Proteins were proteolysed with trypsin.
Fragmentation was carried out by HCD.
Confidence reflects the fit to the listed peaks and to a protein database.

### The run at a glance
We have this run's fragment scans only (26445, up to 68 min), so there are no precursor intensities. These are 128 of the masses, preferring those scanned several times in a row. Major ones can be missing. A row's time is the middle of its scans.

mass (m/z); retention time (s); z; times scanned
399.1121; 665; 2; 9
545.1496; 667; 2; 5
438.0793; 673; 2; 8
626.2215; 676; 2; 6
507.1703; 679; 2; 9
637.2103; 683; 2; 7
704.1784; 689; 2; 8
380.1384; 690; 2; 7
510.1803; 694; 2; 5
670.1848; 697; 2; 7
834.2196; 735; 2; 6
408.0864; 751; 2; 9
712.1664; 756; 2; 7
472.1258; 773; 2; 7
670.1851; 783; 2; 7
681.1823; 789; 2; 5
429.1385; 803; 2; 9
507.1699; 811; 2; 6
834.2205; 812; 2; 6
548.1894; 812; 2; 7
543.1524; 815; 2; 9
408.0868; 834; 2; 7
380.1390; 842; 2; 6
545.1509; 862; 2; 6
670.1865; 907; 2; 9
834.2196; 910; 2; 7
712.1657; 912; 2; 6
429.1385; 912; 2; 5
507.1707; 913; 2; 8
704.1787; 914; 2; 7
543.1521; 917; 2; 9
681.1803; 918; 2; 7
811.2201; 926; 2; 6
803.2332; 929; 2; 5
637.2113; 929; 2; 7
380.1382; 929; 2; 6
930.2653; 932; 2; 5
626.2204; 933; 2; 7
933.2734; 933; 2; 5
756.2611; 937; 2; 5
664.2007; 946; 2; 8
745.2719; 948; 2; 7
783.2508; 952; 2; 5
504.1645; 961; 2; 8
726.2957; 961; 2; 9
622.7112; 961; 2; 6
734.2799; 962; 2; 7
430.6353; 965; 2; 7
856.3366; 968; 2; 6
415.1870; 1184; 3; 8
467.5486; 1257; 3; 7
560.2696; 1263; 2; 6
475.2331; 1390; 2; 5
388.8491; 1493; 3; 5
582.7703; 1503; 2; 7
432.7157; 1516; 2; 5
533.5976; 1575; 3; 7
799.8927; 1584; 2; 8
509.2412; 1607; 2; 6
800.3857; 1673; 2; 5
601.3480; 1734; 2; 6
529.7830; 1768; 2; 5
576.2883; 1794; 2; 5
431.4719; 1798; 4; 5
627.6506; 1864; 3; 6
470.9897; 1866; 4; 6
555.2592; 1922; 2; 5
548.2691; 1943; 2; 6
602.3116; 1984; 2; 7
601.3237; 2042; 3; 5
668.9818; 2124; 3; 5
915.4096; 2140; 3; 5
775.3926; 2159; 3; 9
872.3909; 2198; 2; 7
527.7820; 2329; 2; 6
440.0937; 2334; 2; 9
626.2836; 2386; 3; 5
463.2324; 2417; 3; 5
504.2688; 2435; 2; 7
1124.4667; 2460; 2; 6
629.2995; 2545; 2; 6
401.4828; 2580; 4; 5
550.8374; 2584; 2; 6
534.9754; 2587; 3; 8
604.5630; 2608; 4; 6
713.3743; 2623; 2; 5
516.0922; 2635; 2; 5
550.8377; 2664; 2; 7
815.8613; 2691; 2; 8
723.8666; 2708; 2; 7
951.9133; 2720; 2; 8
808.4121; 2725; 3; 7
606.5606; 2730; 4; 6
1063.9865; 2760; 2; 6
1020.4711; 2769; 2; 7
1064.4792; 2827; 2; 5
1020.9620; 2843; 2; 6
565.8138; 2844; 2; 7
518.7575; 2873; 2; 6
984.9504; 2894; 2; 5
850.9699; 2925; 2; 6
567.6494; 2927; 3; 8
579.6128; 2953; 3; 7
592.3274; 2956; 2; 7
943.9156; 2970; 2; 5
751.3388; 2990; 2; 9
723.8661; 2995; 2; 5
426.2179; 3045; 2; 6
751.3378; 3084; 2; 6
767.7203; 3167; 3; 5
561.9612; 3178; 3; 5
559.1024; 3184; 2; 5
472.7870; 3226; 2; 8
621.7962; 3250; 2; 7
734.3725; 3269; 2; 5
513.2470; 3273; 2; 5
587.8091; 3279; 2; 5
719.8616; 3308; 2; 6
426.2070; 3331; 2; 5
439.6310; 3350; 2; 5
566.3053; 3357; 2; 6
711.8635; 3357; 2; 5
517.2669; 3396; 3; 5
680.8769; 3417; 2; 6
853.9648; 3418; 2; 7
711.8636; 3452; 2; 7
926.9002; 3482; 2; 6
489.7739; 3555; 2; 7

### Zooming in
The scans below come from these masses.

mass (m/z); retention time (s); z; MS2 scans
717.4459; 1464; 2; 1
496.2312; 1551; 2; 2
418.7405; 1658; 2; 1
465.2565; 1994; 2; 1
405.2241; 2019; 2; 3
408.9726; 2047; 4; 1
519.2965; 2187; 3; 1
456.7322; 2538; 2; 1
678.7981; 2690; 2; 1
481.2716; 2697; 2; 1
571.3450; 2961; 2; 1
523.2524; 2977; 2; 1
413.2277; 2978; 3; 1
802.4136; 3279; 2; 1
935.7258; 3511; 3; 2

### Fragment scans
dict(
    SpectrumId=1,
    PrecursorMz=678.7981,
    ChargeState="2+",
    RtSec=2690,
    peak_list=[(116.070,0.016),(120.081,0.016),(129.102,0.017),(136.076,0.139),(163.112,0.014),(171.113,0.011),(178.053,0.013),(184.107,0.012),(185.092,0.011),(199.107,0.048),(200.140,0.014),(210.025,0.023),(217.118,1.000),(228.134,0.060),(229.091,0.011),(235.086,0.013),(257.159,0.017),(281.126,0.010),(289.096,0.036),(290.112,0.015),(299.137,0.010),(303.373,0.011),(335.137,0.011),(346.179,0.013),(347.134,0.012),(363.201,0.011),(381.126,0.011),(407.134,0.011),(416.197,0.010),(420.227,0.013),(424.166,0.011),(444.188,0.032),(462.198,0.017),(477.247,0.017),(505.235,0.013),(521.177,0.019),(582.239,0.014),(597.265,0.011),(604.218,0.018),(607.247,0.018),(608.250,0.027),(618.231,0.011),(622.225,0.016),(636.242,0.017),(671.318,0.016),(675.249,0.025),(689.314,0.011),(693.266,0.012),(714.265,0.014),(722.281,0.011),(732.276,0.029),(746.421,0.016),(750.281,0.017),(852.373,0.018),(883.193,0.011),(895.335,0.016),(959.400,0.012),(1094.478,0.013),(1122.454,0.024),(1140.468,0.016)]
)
Best candidate: GGLYGGPSYC(cam)GAPT, probability 70%
Annotation:
136.08 → immonium Y
171.11 → internal GL
185.09 → internal PS
199.11 → y2-H2O
200.14 → a3
217.12 → y2
228.13 → b3
289.10 → internal C(cam)GA
505.24 → b6
636.24 → internal PSYC(cam)GA
671.32 → b8-H2O
689.31 → b8
852.37 → b9
1122.45 → b12-H2O
1140.47 → b12

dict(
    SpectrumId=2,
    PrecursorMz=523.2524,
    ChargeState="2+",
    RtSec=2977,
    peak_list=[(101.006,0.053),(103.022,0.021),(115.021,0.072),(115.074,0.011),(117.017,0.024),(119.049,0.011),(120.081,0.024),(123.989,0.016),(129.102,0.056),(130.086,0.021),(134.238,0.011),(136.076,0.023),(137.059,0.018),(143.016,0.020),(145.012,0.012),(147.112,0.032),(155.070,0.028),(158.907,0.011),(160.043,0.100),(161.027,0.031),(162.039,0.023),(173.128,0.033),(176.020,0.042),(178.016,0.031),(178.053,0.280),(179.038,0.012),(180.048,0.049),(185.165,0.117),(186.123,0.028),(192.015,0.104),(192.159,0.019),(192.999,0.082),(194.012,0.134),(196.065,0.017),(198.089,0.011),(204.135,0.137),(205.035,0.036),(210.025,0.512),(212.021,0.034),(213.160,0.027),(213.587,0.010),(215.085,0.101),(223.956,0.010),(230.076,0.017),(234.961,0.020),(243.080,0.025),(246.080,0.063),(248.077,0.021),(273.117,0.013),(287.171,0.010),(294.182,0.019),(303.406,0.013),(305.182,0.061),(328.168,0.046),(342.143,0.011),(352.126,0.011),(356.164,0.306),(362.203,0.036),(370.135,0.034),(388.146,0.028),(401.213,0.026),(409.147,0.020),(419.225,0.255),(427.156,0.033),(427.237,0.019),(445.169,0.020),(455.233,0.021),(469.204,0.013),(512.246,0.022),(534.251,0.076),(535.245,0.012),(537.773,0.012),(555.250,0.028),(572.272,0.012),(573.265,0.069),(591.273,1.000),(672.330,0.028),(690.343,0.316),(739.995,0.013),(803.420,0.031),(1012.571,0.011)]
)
Best candidate: C(pyrocam)VLVGDGGTGK, probability 75%
Annotation:
129.10 → y1-H2O
130.09 → y1-NH3
147.11 → y1
185.17 → internal VL-CO
186.12 → y2-H2O
204.14 → y2
213.16 → internal VL
215.09 → a2
230.08 → internal GDG
243.08 → b2
273.12 → internal GGTG
287.17 → y3-H2O
305.18 → y3
328.17 → a3
356.16 → b3
362.20 → y4
401.21 → y5-H2O
419.23 → y5
427.24 → a4
455.23 → b4
534.25 → y6
573.27 → y7-H2O
591.27 → y7
672.33 → y8-H2O
690.34 → y8
803.42 → y9

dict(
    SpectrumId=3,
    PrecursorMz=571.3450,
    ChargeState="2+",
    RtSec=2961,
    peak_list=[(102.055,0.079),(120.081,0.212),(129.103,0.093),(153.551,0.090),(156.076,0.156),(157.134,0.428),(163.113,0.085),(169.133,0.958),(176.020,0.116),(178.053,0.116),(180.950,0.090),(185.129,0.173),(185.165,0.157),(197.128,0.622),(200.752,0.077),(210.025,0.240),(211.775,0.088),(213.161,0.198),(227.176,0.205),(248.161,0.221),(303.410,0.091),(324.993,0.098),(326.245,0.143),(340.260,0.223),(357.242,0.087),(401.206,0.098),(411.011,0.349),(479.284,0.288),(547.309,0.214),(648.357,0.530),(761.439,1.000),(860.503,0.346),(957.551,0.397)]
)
Best candidate: ALPVLTGLETK, probability 99%
Annotation:
102.06 → immonium E
129.10 → y1-H2O
157.13 → a2
169.13 → internal PV-CO
185.13 → b2
185.17 → internal VL-CO
197.13 → internal PV
213.16 → internal VL
248.16 → y2
479.28 → y9^2
547.31 → y5
648.36 → y6
761.44 → y7
860.50 → y8
957.55 → y9

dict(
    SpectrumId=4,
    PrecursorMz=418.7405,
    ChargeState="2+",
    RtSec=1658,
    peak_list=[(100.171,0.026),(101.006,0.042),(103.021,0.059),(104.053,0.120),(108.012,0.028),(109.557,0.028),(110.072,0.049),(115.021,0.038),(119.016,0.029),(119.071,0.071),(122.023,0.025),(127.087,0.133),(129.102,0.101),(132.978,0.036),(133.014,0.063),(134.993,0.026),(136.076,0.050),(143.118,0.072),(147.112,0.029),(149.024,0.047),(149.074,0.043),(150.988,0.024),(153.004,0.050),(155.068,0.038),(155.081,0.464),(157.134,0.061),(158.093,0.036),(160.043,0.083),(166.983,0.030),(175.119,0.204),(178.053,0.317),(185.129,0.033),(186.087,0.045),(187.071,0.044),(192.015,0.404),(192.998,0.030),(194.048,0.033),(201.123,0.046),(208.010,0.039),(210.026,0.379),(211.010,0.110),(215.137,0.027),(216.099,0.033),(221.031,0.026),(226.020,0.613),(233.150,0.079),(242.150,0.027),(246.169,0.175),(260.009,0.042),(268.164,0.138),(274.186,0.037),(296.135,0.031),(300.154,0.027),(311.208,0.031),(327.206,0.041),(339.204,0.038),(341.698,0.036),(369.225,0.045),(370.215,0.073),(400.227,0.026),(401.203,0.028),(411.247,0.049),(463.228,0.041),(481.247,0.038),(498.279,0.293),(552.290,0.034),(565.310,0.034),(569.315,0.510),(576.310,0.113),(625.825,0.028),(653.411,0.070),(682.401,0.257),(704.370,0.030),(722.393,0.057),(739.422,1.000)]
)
Best candidate: PGLASHVR, probability 99%
Annotation:
110.07 → immonium H
127.09 → a2
155.08 → b2
157.13 → internal LA-CO
158.09 → y1-NH3
175.12 → y1
185.13 → internal LA
242.15 → internal GLA
268.16 → b3
274.19 → y2
296.14 → internal ASH
311.21 → a4
339.20 → b4
370.22 → y7^2
411.25 → y3
481.25 → y4-NH3
498.28 → y4
552.29 → y5-NH3
569.32 → y5
682.40 → y6
722.39 → y7-NH3
739.42 → y7

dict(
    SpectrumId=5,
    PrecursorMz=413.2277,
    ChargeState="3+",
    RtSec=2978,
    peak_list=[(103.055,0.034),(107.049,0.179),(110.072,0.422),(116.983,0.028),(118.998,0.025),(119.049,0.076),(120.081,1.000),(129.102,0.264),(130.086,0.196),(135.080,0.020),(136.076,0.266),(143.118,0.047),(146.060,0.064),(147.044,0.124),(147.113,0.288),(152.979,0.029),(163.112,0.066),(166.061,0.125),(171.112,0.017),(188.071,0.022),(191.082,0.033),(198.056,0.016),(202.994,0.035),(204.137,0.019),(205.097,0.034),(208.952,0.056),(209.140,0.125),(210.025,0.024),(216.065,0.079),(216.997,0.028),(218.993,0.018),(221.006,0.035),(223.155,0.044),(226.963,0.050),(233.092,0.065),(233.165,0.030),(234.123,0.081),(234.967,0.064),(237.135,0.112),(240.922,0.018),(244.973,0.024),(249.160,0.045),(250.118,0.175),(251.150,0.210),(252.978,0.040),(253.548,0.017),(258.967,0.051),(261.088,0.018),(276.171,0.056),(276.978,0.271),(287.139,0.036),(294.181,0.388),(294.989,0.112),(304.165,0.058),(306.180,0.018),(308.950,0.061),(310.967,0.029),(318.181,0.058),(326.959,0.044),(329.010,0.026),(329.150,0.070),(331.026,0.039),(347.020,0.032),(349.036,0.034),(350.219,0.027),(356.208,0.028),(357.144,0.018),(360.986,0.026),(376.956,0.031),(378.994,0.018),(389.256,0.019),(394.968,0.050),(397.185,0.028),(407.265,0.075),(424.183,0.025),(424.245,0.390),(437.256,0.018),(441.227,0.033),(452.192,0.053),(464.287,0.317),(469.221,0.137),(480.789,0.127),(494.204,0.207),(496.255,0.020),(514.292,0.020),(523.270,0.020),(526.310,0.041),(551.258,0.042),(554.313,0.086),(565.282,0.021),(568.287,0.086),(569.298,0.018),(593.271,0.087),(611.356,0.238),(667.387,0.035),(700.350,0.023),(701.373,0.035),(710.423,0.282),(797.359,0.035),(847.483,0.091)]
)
Best candidate: NYIHVFGLFK, probability 99%
Annotation:
110.07 → immonium H
120.08 → immonium F
129.10 → y1-H2O
130.09 → y1-NH3
136.08 → immonium Y
143.12 → internal GL-CO
147.11 → y1
171.11 → internal GL
204.14 → y3^2
205.10 → internal FG
209.14 → internal HV-CO
223.16 → internal IH-CO
237.14 → internal HV
250.12 → a2
251.15 → internal IH
261.09 → b2-NH3
276.17 → y2-H2O
294.18 → y2
304.17 → internal VFG
306.18 → y5^2
318.18 → internal FGL
350.22 → internal IHV
389.26 → y3-H2O
407.27 → y3
424.25 → y7^2
441.23 → internal HVFG
464.29 → y4
480.79 → y8^2
611.36 → y5
710.42 → y6
847.48 → y7

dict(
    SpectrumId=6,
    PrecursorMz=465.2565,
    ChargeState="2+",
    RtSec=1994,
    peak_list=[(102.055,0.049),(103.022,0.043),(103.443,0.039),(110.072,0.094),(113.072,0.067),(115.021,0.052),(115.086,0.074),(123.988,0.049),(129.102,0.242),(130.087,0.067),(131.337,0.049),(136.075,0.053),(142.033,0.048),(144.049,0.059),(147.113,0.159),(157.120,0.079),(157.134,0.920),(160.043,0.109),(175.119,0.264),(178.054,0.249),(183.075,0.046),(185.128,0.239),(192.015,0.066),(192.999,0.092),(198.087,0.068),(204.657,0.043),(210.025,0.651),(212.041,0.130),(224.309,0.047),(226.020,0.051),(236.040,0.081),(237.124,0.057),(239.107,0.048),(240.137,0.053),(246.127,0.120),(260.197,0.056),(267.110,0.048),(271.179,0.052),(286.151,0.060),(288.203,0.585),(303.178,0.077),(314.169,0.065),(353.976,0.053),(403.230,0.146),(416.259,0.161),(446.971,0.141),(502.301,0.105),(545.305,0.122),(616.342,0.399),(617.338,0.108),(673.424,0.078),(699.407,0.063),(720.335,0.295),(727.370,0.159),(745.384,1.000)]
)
Best candidate: AIEAEIQR, probability 70% / AIEAELQR, probability 25%
I/L variants: identical fragment masses.
Annotation under the best match:
102.06 → immonium E
157.13 → a2
175.12 → y1
185.13 → b2
286.15 → y2-NH3
303.18 → y2
314.17 → b3
416.26 → y3
545.31 → y4
616.34 → y5
727.37 → y6-H2O
745.38 → y6

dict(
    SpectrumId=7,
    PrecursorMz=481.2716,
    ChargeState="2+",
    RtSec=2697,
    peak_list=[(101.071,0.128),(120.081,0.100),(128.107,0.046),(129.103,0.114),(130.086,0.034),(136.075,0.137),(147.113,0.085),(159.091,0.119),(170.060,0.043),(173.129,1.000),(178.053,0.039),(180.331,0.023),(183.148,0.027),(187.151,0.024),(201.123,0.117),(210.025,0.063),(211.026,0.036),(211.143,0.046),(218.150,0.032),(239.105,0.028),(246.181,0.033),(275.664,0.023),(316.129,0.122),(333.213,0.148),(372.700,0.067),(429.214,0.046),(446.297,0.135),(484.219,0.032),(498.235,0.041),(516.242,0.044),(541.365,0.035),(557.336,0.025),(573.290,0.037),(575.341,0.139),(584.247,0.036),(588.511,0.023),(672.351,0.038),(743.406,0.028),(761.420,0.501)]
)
Best candidate: TVWEISVK, probability 99%
Annotation:
129.10 → y1-H2O
130.09 → y1-NH3
147.11 → y1
159.09 → immonium W
173.13 → a2
201.12 → b2
246.18 → y2
316.13 → internal WE
333.21 → y3
372.70 → y6-NH3^2
429.21 → internal WEI
446.30 → y4
498.24 → b4-H2O
516.24 → b4
575.34 → y5
743.41 → y6-H2O
761.42 → y6

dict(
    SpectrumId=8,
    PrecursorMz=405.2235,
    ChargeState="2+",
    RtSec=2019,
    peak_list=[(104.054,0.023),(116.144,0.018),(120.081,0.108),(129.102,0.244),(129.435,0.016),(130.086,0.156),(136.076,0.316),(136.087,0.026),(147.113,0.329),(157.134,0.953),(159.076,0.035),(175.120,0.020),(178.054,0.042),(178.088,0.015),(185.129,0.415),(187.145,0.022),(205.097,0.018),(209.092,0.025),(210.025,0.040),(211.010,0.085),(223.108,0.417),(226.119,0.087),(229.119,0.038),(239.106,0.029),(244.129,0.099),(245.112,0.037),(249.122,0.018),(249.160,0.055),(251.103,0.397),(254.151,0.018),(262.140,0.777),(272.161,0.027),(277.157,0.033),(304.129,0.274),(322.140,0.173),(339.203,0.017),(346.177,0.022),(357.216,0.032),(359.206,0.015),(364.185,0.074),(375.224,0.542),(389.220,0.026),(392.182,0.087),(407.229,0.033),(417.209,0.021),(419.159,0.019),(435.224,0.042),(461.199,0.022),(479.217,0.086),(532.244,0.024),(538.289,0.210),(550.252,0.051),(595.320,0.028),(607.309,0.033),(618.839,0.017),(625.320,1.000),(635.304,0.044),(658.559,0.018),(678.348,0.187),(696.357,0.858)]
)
Best candidate: LASYLDK, probability 95%
Annotation:
129.10 → y1-H2O
130.09 → y1-NH3
136.08 → immonium Y
147.11 → y1
157.13 → a2
159.08 → internal AS
185.13 → b2
223.11 → internal SY-CO
229.12 → internal LD
244.13 → y2-H2O
245.11 → y2-NH3
249.16 → internal YL-CO
251.10 → internal SY
254.15 → b3-H2O
262.14 → y2
272.16 → b3
277.16 → internal YL
304.13 → internal ASY-H2O
322.14 → internal ASY
346.18 → internal SYL-H2O
357.22 → y3-H2O
364.19 → internal SYL
375.22 → y3
392.18 → internal YLD
407.23 → a4
417.21 → b4-H2O
435.22 → b4
479.22 → internal SYLD
538.29 → y4
607.31 → y5-H2O
625.32 → y5
678.35 → y6-H2O
696.36 → y6

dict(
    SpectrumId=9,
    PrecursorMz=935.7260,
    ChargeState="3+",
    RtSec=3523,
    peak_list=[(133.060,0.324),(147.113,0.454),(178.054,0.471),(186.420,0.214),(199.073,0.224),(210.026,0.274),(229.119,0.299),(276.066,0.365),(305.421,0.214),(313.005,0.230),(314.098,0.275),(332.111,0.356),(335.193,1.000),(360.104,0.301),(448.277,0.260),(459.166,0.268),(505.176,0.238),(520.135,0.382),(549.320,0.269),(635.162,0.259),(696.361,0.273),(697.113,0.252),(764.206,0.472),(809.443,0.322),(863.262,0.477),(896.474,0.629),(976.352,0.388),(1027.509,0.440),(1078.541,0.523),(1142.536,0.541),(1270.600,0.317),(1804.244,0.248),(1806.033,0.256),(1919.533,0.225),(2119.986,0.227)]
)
Best candidate: DC(cam)EDDEVLDSEDLQDMSLM(ox)TLSTK, probability 99%
Annotation:
147.11 → y1
229.12 → internal EV
276.07 → b2
314.10 → internal DSE-H2O
332.11 → internal DSE
335.19 → y3
360.10 → internal EDD
448.28 → y4
520.14 → b4
549.32 → y5
635.16 → b5
696.36 → y6
764.21 → b6
809.44 → y7
863.26 → b7
896.47 → y8
976.35 → b8
1027.51 → y9
1078.54 → y10-CH4SO
1142.54 → y10
1270.60 → y11

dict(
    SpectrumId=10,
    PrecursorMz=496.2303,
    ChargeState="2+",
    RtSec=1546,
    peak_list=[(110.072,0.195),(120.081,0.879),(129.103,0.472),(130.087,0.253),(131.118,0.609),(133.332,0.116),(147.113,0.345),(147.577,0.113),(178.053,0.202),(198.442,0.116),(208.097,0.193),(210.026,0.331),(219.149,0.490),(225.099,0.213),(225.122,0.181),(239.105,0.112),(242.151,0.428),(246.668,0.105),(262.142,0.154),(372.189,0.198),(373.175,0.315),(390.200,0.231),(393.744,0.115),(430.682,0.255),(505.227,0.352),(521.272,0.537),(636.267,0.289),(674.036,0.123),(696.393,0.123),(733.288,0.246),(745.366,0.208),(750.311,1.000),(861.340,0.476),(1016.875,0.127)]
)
Best candidate: LQNMDQDK, probability 99%
Annotation:
129.10 → y1-H2O
130.09 → y1-NH3
147.11 → y1
225.12 → b2-NH3
242.15 → b2
262.14 → y2
372.19 → y3-H2O
373.18 → y3-NH3
390.20 → y3
430.68 → y7-H2O^2
505.23 → y4
636.27 → y5
733.29 → y6-NH3
750.31 → y6
861.34 → y7-NH3

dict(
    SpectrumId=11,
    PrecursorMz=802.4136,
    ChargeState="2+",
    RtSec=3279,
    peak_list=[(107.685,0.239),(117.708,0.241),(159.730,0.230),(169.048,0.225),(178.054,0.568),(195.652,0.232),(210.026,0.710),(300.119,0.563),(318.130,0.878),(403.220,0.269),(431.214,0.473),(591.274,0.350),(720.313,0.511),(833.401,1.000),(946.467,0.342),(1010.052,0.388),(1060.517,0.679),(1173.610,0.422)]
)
Best candidate: TTDILNIIEDQNSK, probability 99%
Annotation:
300.12 → b3-H2O
318.13 → b3
403.22 → a4
431.21 → b4
591.27 → y5
720.31 → y6
833.40 → y7
1060.52 → y9
1173.61 → y10

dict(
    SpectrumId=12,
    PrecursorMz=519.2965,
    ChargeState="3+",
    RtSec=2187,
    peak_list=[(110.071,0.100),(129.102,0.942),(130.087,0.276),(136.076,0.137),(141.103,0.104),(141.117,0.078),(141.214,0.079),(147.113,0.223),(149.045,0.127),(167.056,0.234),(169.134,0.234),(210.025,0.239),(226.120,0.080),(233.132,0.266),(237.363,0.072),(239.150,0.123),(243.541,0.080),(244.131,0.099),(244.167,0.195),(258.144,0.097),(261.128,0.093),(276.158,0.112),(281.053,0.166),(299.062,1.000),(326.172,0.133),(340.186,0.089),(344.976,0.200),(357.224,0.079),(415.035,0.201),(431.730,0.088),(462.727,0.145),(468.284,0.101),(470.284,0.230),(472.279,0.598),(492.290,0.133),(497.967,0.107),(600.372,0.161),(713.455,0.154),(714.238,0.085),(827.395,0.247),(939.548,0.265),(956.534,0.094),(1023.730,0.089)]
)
Best candidate: M(ox)LDKLPELKPVEK, probability 99%
Annotation:
129.10 → y1-H2O
130.09 → y1-NH3
147.11 → y1
233.13 → a2
258.14 → y2-H2O
261.13 → b2
276.16 → y2
326.17 → internal PVE
340.19 → internal LPE
468.28 → internal KLPE
470.28 → y8^2
472.28 → y4
497.97 → precursor-CH4SO^3
600.37 → y5
713.46 → y6
939.55 → y8

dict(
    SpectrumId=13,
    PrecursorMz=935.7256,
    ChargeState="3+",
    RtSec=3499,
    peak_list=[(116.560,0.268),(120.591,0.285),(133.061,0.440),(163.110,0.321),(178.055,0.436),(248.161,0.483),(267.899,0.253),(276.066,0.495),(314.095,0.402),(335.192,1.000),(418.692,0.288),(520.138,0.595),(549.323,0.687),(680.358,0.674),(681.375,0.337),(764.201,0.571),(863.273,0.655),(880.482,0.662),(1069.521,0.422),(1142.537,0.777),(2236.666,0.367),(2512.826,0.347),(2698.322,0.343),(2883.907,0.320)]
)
The same precursor as scan 9 and at about the same time. A modification may sit on another residue here, which would move the fragments between the two sites. Shared peaks include that scan's b2, b4, b6, b7, y3, y5 and y10.
Best candidate: DC(cam)EDDEVLDSEDLQDM(ox)SLMTLSTK, probability 90%
Annotation:
248.16 → y2
276.07 → b2
335.19 → y3
520.14 → b4
549.32 → y5
680.36 → y6
764.20 → b6
863.27 → b7
880.48 → y8
1142.54 → y10

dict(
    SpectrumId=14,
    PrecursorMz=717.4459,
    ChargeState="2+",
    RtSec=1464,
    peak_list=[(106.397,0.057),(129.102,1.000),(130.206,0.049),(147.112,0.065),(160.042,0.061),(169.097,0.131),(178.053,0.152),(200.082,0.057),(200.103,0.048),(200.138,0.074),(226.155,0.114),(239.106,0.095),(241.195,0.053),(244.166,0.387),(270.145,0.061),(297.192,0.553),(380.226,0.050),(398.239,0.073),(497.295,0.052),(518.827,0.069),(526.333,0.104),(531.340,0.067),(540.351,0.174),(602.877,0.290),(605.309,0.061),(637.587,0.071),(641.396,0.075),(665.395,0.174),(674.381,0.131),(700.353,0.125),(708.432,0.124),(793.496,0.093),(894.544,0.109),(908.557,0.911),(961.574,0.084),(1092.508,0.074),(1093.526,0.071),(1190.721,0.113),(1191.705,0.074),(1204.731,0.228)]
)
Best candidate: KTPAKPAVTPAKPK, probability 99%
Annotation:
129.10 → y1-H2O
147.11 → y1
169.10 → internal PA
200.14 → internal AK
226.16 → y2-H2O
244.17 → y2
270.15 → internal TPA
297.19 → internal PAK
380.23 → b4-H2O
398.24 → b4
518.83 → y10^2
526.33 → b5
540.35 → y5
602.88 → y12^2
641.40 → y6
708.43 → precursor-H2O^2
793.50 → b8
894.54 → b9
908.56 → y9
1190.72 → b12
1204.73 → y12

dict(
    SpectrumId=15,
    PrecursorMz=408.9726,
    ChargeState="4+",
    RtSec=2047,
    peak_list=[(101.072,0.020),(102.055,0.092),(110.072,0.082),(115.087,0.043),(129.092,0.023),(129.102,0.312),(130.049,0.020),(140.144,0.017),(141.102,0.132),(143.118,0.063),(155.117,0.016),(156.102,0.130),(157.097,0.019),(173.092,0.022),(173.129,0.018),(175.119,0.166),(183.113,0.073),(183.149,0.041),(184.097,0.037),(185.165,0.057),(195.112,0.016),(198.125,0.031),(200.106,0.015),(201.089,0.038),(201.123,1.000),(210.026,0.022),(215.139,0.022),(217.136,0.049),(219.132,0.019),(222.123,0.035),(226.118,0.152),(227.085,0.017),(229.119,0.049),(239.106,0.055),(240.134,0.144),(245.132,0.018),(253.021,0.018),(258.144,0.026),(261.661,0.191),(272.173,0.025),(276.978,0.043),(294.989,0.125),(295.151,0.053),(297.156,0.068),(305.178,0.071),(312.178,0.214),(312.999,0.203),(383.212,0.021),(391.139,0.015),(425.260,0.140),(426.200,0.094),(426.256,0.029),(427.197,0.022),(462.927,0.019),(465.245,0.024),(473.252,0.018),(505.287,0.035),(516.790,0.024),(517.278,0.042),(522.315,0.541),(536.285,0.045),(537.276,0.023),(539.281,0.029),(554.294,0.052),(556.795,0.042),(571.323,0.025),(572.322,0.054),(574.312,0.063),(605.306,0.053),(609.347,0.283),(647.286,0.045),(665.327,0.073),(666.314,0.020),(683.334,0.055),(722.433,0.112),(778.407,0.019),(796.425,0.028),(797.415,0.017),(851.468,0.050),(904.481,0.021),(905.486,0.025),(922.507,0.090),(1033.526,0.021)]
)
Best candidate: DIEKPQAEISPIHR, probability 99%
Annotation:
101.07 → immonium Q
102.06 → immonium E
110.07 → immonium H
173.09 → internal AE-CO
175.12 → y1
198.13 → internal PQ-CO
201.09 → internal AE
201.12 → a2
226.12 → internal PQ
229.12 → b2
240.13 → internal EK-H2O
258.14 → internal EK
261.66 → y4^2
295.15 → y2-NH3
297.16 → internal PQA
305.18 → y5^2
312.18 → y2
383.21 → y10^3
425.26 → y3
426.20 → internal PQAE
505.29 → y4-NH3
517.28 → y9-NH3^2
522.32 → y4
539.28 → internal PQAEI
574.31 → y10^2
609.35 → y5
722.43 → y6
851.47 → y7
905.49 → y8-NH3
922.51 → y8

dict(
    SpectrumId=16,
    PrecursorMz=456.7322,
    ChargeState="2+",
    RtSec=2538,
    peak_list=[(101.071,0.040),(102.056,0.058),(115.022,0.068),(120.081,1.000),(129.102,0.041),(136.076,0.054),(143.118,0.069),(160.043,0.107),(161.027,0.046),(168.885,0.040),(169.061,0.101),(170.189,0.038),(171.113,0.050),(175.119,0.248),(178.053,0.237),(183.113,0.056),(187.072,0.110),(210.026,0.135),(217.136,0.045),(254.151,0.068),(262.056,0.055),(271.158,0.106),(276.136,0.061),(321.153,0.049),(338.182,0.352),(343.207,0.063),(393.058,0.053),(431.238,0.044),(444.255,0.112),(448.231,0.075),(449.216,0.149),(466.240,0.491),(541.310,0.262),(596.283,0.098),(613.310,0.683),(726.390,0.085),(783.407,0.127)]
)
Best candidate: EGLFQYR, probability 99%
Annotation:
101.07 → immonium Q
102.06 → a1
120.08 → immonium F
136.08 → immonium Y
143.12 → internal GL-CO
169.06 → b2-H2O
171.11 → internal GL
175.12 → y1
187.07 → b2
276.14 → internal FQ
321.15 → y2-NH3
338.18 → y2
448.23 → y3-H2O
449.22 → y3-NH3
466.24 → y3
596.28 → y4-NH3
613.31 → y4
726.39 → y5
783.41 → y6

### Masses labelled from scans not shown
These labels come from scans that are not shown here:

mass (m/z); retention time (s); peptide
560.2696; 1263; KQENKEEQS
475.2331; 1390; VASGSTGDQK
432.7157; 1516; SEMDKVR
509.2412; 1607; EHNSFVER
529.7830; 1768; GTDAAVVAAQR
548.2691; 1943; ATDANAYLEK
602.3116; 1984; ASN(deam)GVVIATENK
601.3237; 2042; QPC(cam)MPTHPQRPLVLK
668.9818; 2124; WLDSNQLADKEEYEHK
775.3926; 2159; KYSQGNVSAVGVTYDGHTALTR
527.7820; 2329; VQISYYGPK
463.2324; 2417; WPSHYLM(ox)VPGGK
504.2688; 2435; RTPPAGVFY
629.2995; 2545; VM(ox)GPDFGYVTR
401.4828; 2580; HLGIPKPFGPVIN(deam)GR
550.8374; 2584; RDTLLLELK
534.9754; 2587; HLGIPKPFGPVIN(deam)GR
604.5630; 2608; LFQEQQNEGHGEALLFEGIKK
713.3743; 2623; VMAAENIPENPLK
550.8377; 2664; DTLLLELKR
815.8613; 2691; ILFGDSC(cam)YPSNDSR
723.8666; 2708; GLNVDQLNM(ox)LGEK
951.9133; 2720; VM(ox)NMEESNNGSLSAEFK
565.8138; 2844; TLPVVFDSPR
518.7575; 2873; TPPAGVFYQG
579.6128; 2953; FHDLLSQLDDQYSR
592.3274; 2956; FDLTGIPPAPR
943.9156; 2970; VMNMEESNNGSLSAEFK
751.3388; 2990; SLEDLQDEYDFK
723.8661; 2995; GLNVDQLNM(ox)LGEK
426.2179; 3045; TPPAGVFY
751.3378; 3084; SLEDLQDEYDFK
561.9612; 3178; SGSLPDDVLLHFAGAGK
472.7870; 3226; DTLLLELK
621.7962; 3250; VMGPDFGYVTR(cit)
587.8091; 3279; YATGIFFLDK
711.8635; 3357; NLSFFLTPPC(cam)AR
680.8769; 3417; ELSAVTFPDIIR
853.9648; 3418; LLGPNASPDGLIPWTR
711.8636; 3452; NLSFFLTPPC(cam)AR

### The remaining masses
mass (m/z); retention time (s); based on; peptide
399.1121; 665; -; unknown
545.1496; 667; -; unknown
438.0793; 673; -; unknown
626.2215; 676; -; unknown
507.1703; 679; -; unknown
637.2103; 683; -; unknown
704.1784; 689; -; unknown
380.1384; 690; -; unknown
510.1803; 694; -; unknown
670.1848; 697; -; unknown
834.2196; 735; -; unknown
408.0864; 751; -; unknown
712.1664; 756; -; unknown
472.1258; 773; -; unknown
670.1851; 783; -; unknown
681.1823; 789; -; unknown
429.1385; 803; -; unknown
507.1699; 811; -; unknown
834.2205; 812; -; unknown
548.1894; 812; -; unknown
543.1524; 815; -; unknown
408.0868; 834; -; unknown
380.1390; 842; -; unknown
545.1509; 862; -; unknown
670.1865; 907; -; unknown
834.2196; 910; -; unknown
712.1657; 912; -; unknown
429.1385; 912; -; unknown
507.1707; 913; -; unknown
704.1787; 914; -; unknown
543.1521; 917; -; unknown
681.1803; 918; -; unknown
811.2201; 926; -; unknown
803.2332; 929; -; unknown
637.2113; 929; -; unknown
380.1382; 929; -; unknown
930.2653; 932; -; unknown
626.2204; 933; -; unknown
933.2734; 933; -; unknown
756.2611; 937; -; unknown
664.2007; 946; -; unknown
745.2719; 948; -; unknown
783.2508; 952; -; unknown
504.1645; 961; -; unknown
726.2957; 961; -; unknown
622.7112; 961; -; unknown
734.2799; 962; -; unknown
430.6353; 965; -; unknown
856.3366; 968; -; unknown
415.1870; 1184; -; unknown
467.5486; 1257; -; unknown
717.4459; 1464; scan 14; KTPAKPAVTPAKPK
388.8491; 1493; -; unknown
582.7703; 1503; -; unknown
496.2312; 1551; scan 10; LQNMDQDK
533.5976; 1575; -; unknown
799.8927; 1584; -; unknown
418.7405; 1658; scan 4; PGLASHVR
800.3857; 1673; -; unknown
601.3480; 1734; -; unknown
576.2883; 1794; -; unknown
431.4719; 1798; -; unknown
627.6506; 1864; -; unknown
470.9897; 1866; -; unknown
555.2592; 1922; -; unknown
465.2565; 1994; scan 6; AIEAEIQR (I or L uncertain)
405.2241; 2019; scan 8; LASYLDK
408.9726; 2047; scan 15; DIEKPQAEISPIHR
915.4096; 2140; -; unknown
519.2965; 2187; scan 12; M(ox)LDKLPELKPVEK
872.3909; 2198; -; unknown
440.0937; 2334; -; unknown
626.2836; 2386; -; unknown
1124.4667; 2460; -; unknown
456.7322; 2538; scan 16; EGLFQYR
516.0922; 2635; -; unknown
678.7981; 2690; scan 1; GGLYGGPSYC(cam)GAPT (uncertain)
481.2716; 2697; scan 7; TVWEISVK
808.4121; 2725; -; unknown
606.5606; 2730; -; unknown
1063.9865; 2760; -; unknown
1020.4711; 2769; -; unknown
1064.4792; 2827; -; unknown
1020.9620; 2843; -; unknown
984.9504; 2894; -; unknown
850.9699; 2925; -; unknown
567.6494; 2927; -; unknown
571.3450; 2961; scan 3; ALPVLTGLETK
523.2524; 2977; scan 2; C(pyrocam)VLVGDGGTGK (uncertain)
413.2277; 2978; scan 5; NYIHVFGLFK
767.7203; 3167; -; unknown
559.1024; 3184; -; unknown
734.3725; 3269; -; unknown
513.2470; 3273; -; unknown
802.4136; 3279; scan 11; TTDILNIIEDQNSK
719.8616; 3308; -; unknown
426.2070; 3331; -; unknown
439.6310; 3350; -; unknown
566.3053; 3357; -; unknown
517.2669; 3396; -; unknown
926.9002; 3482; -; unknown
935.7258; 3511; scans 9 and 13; DC(cam)EDDEVLDSEDLQDMSLM(ox)TLSTK
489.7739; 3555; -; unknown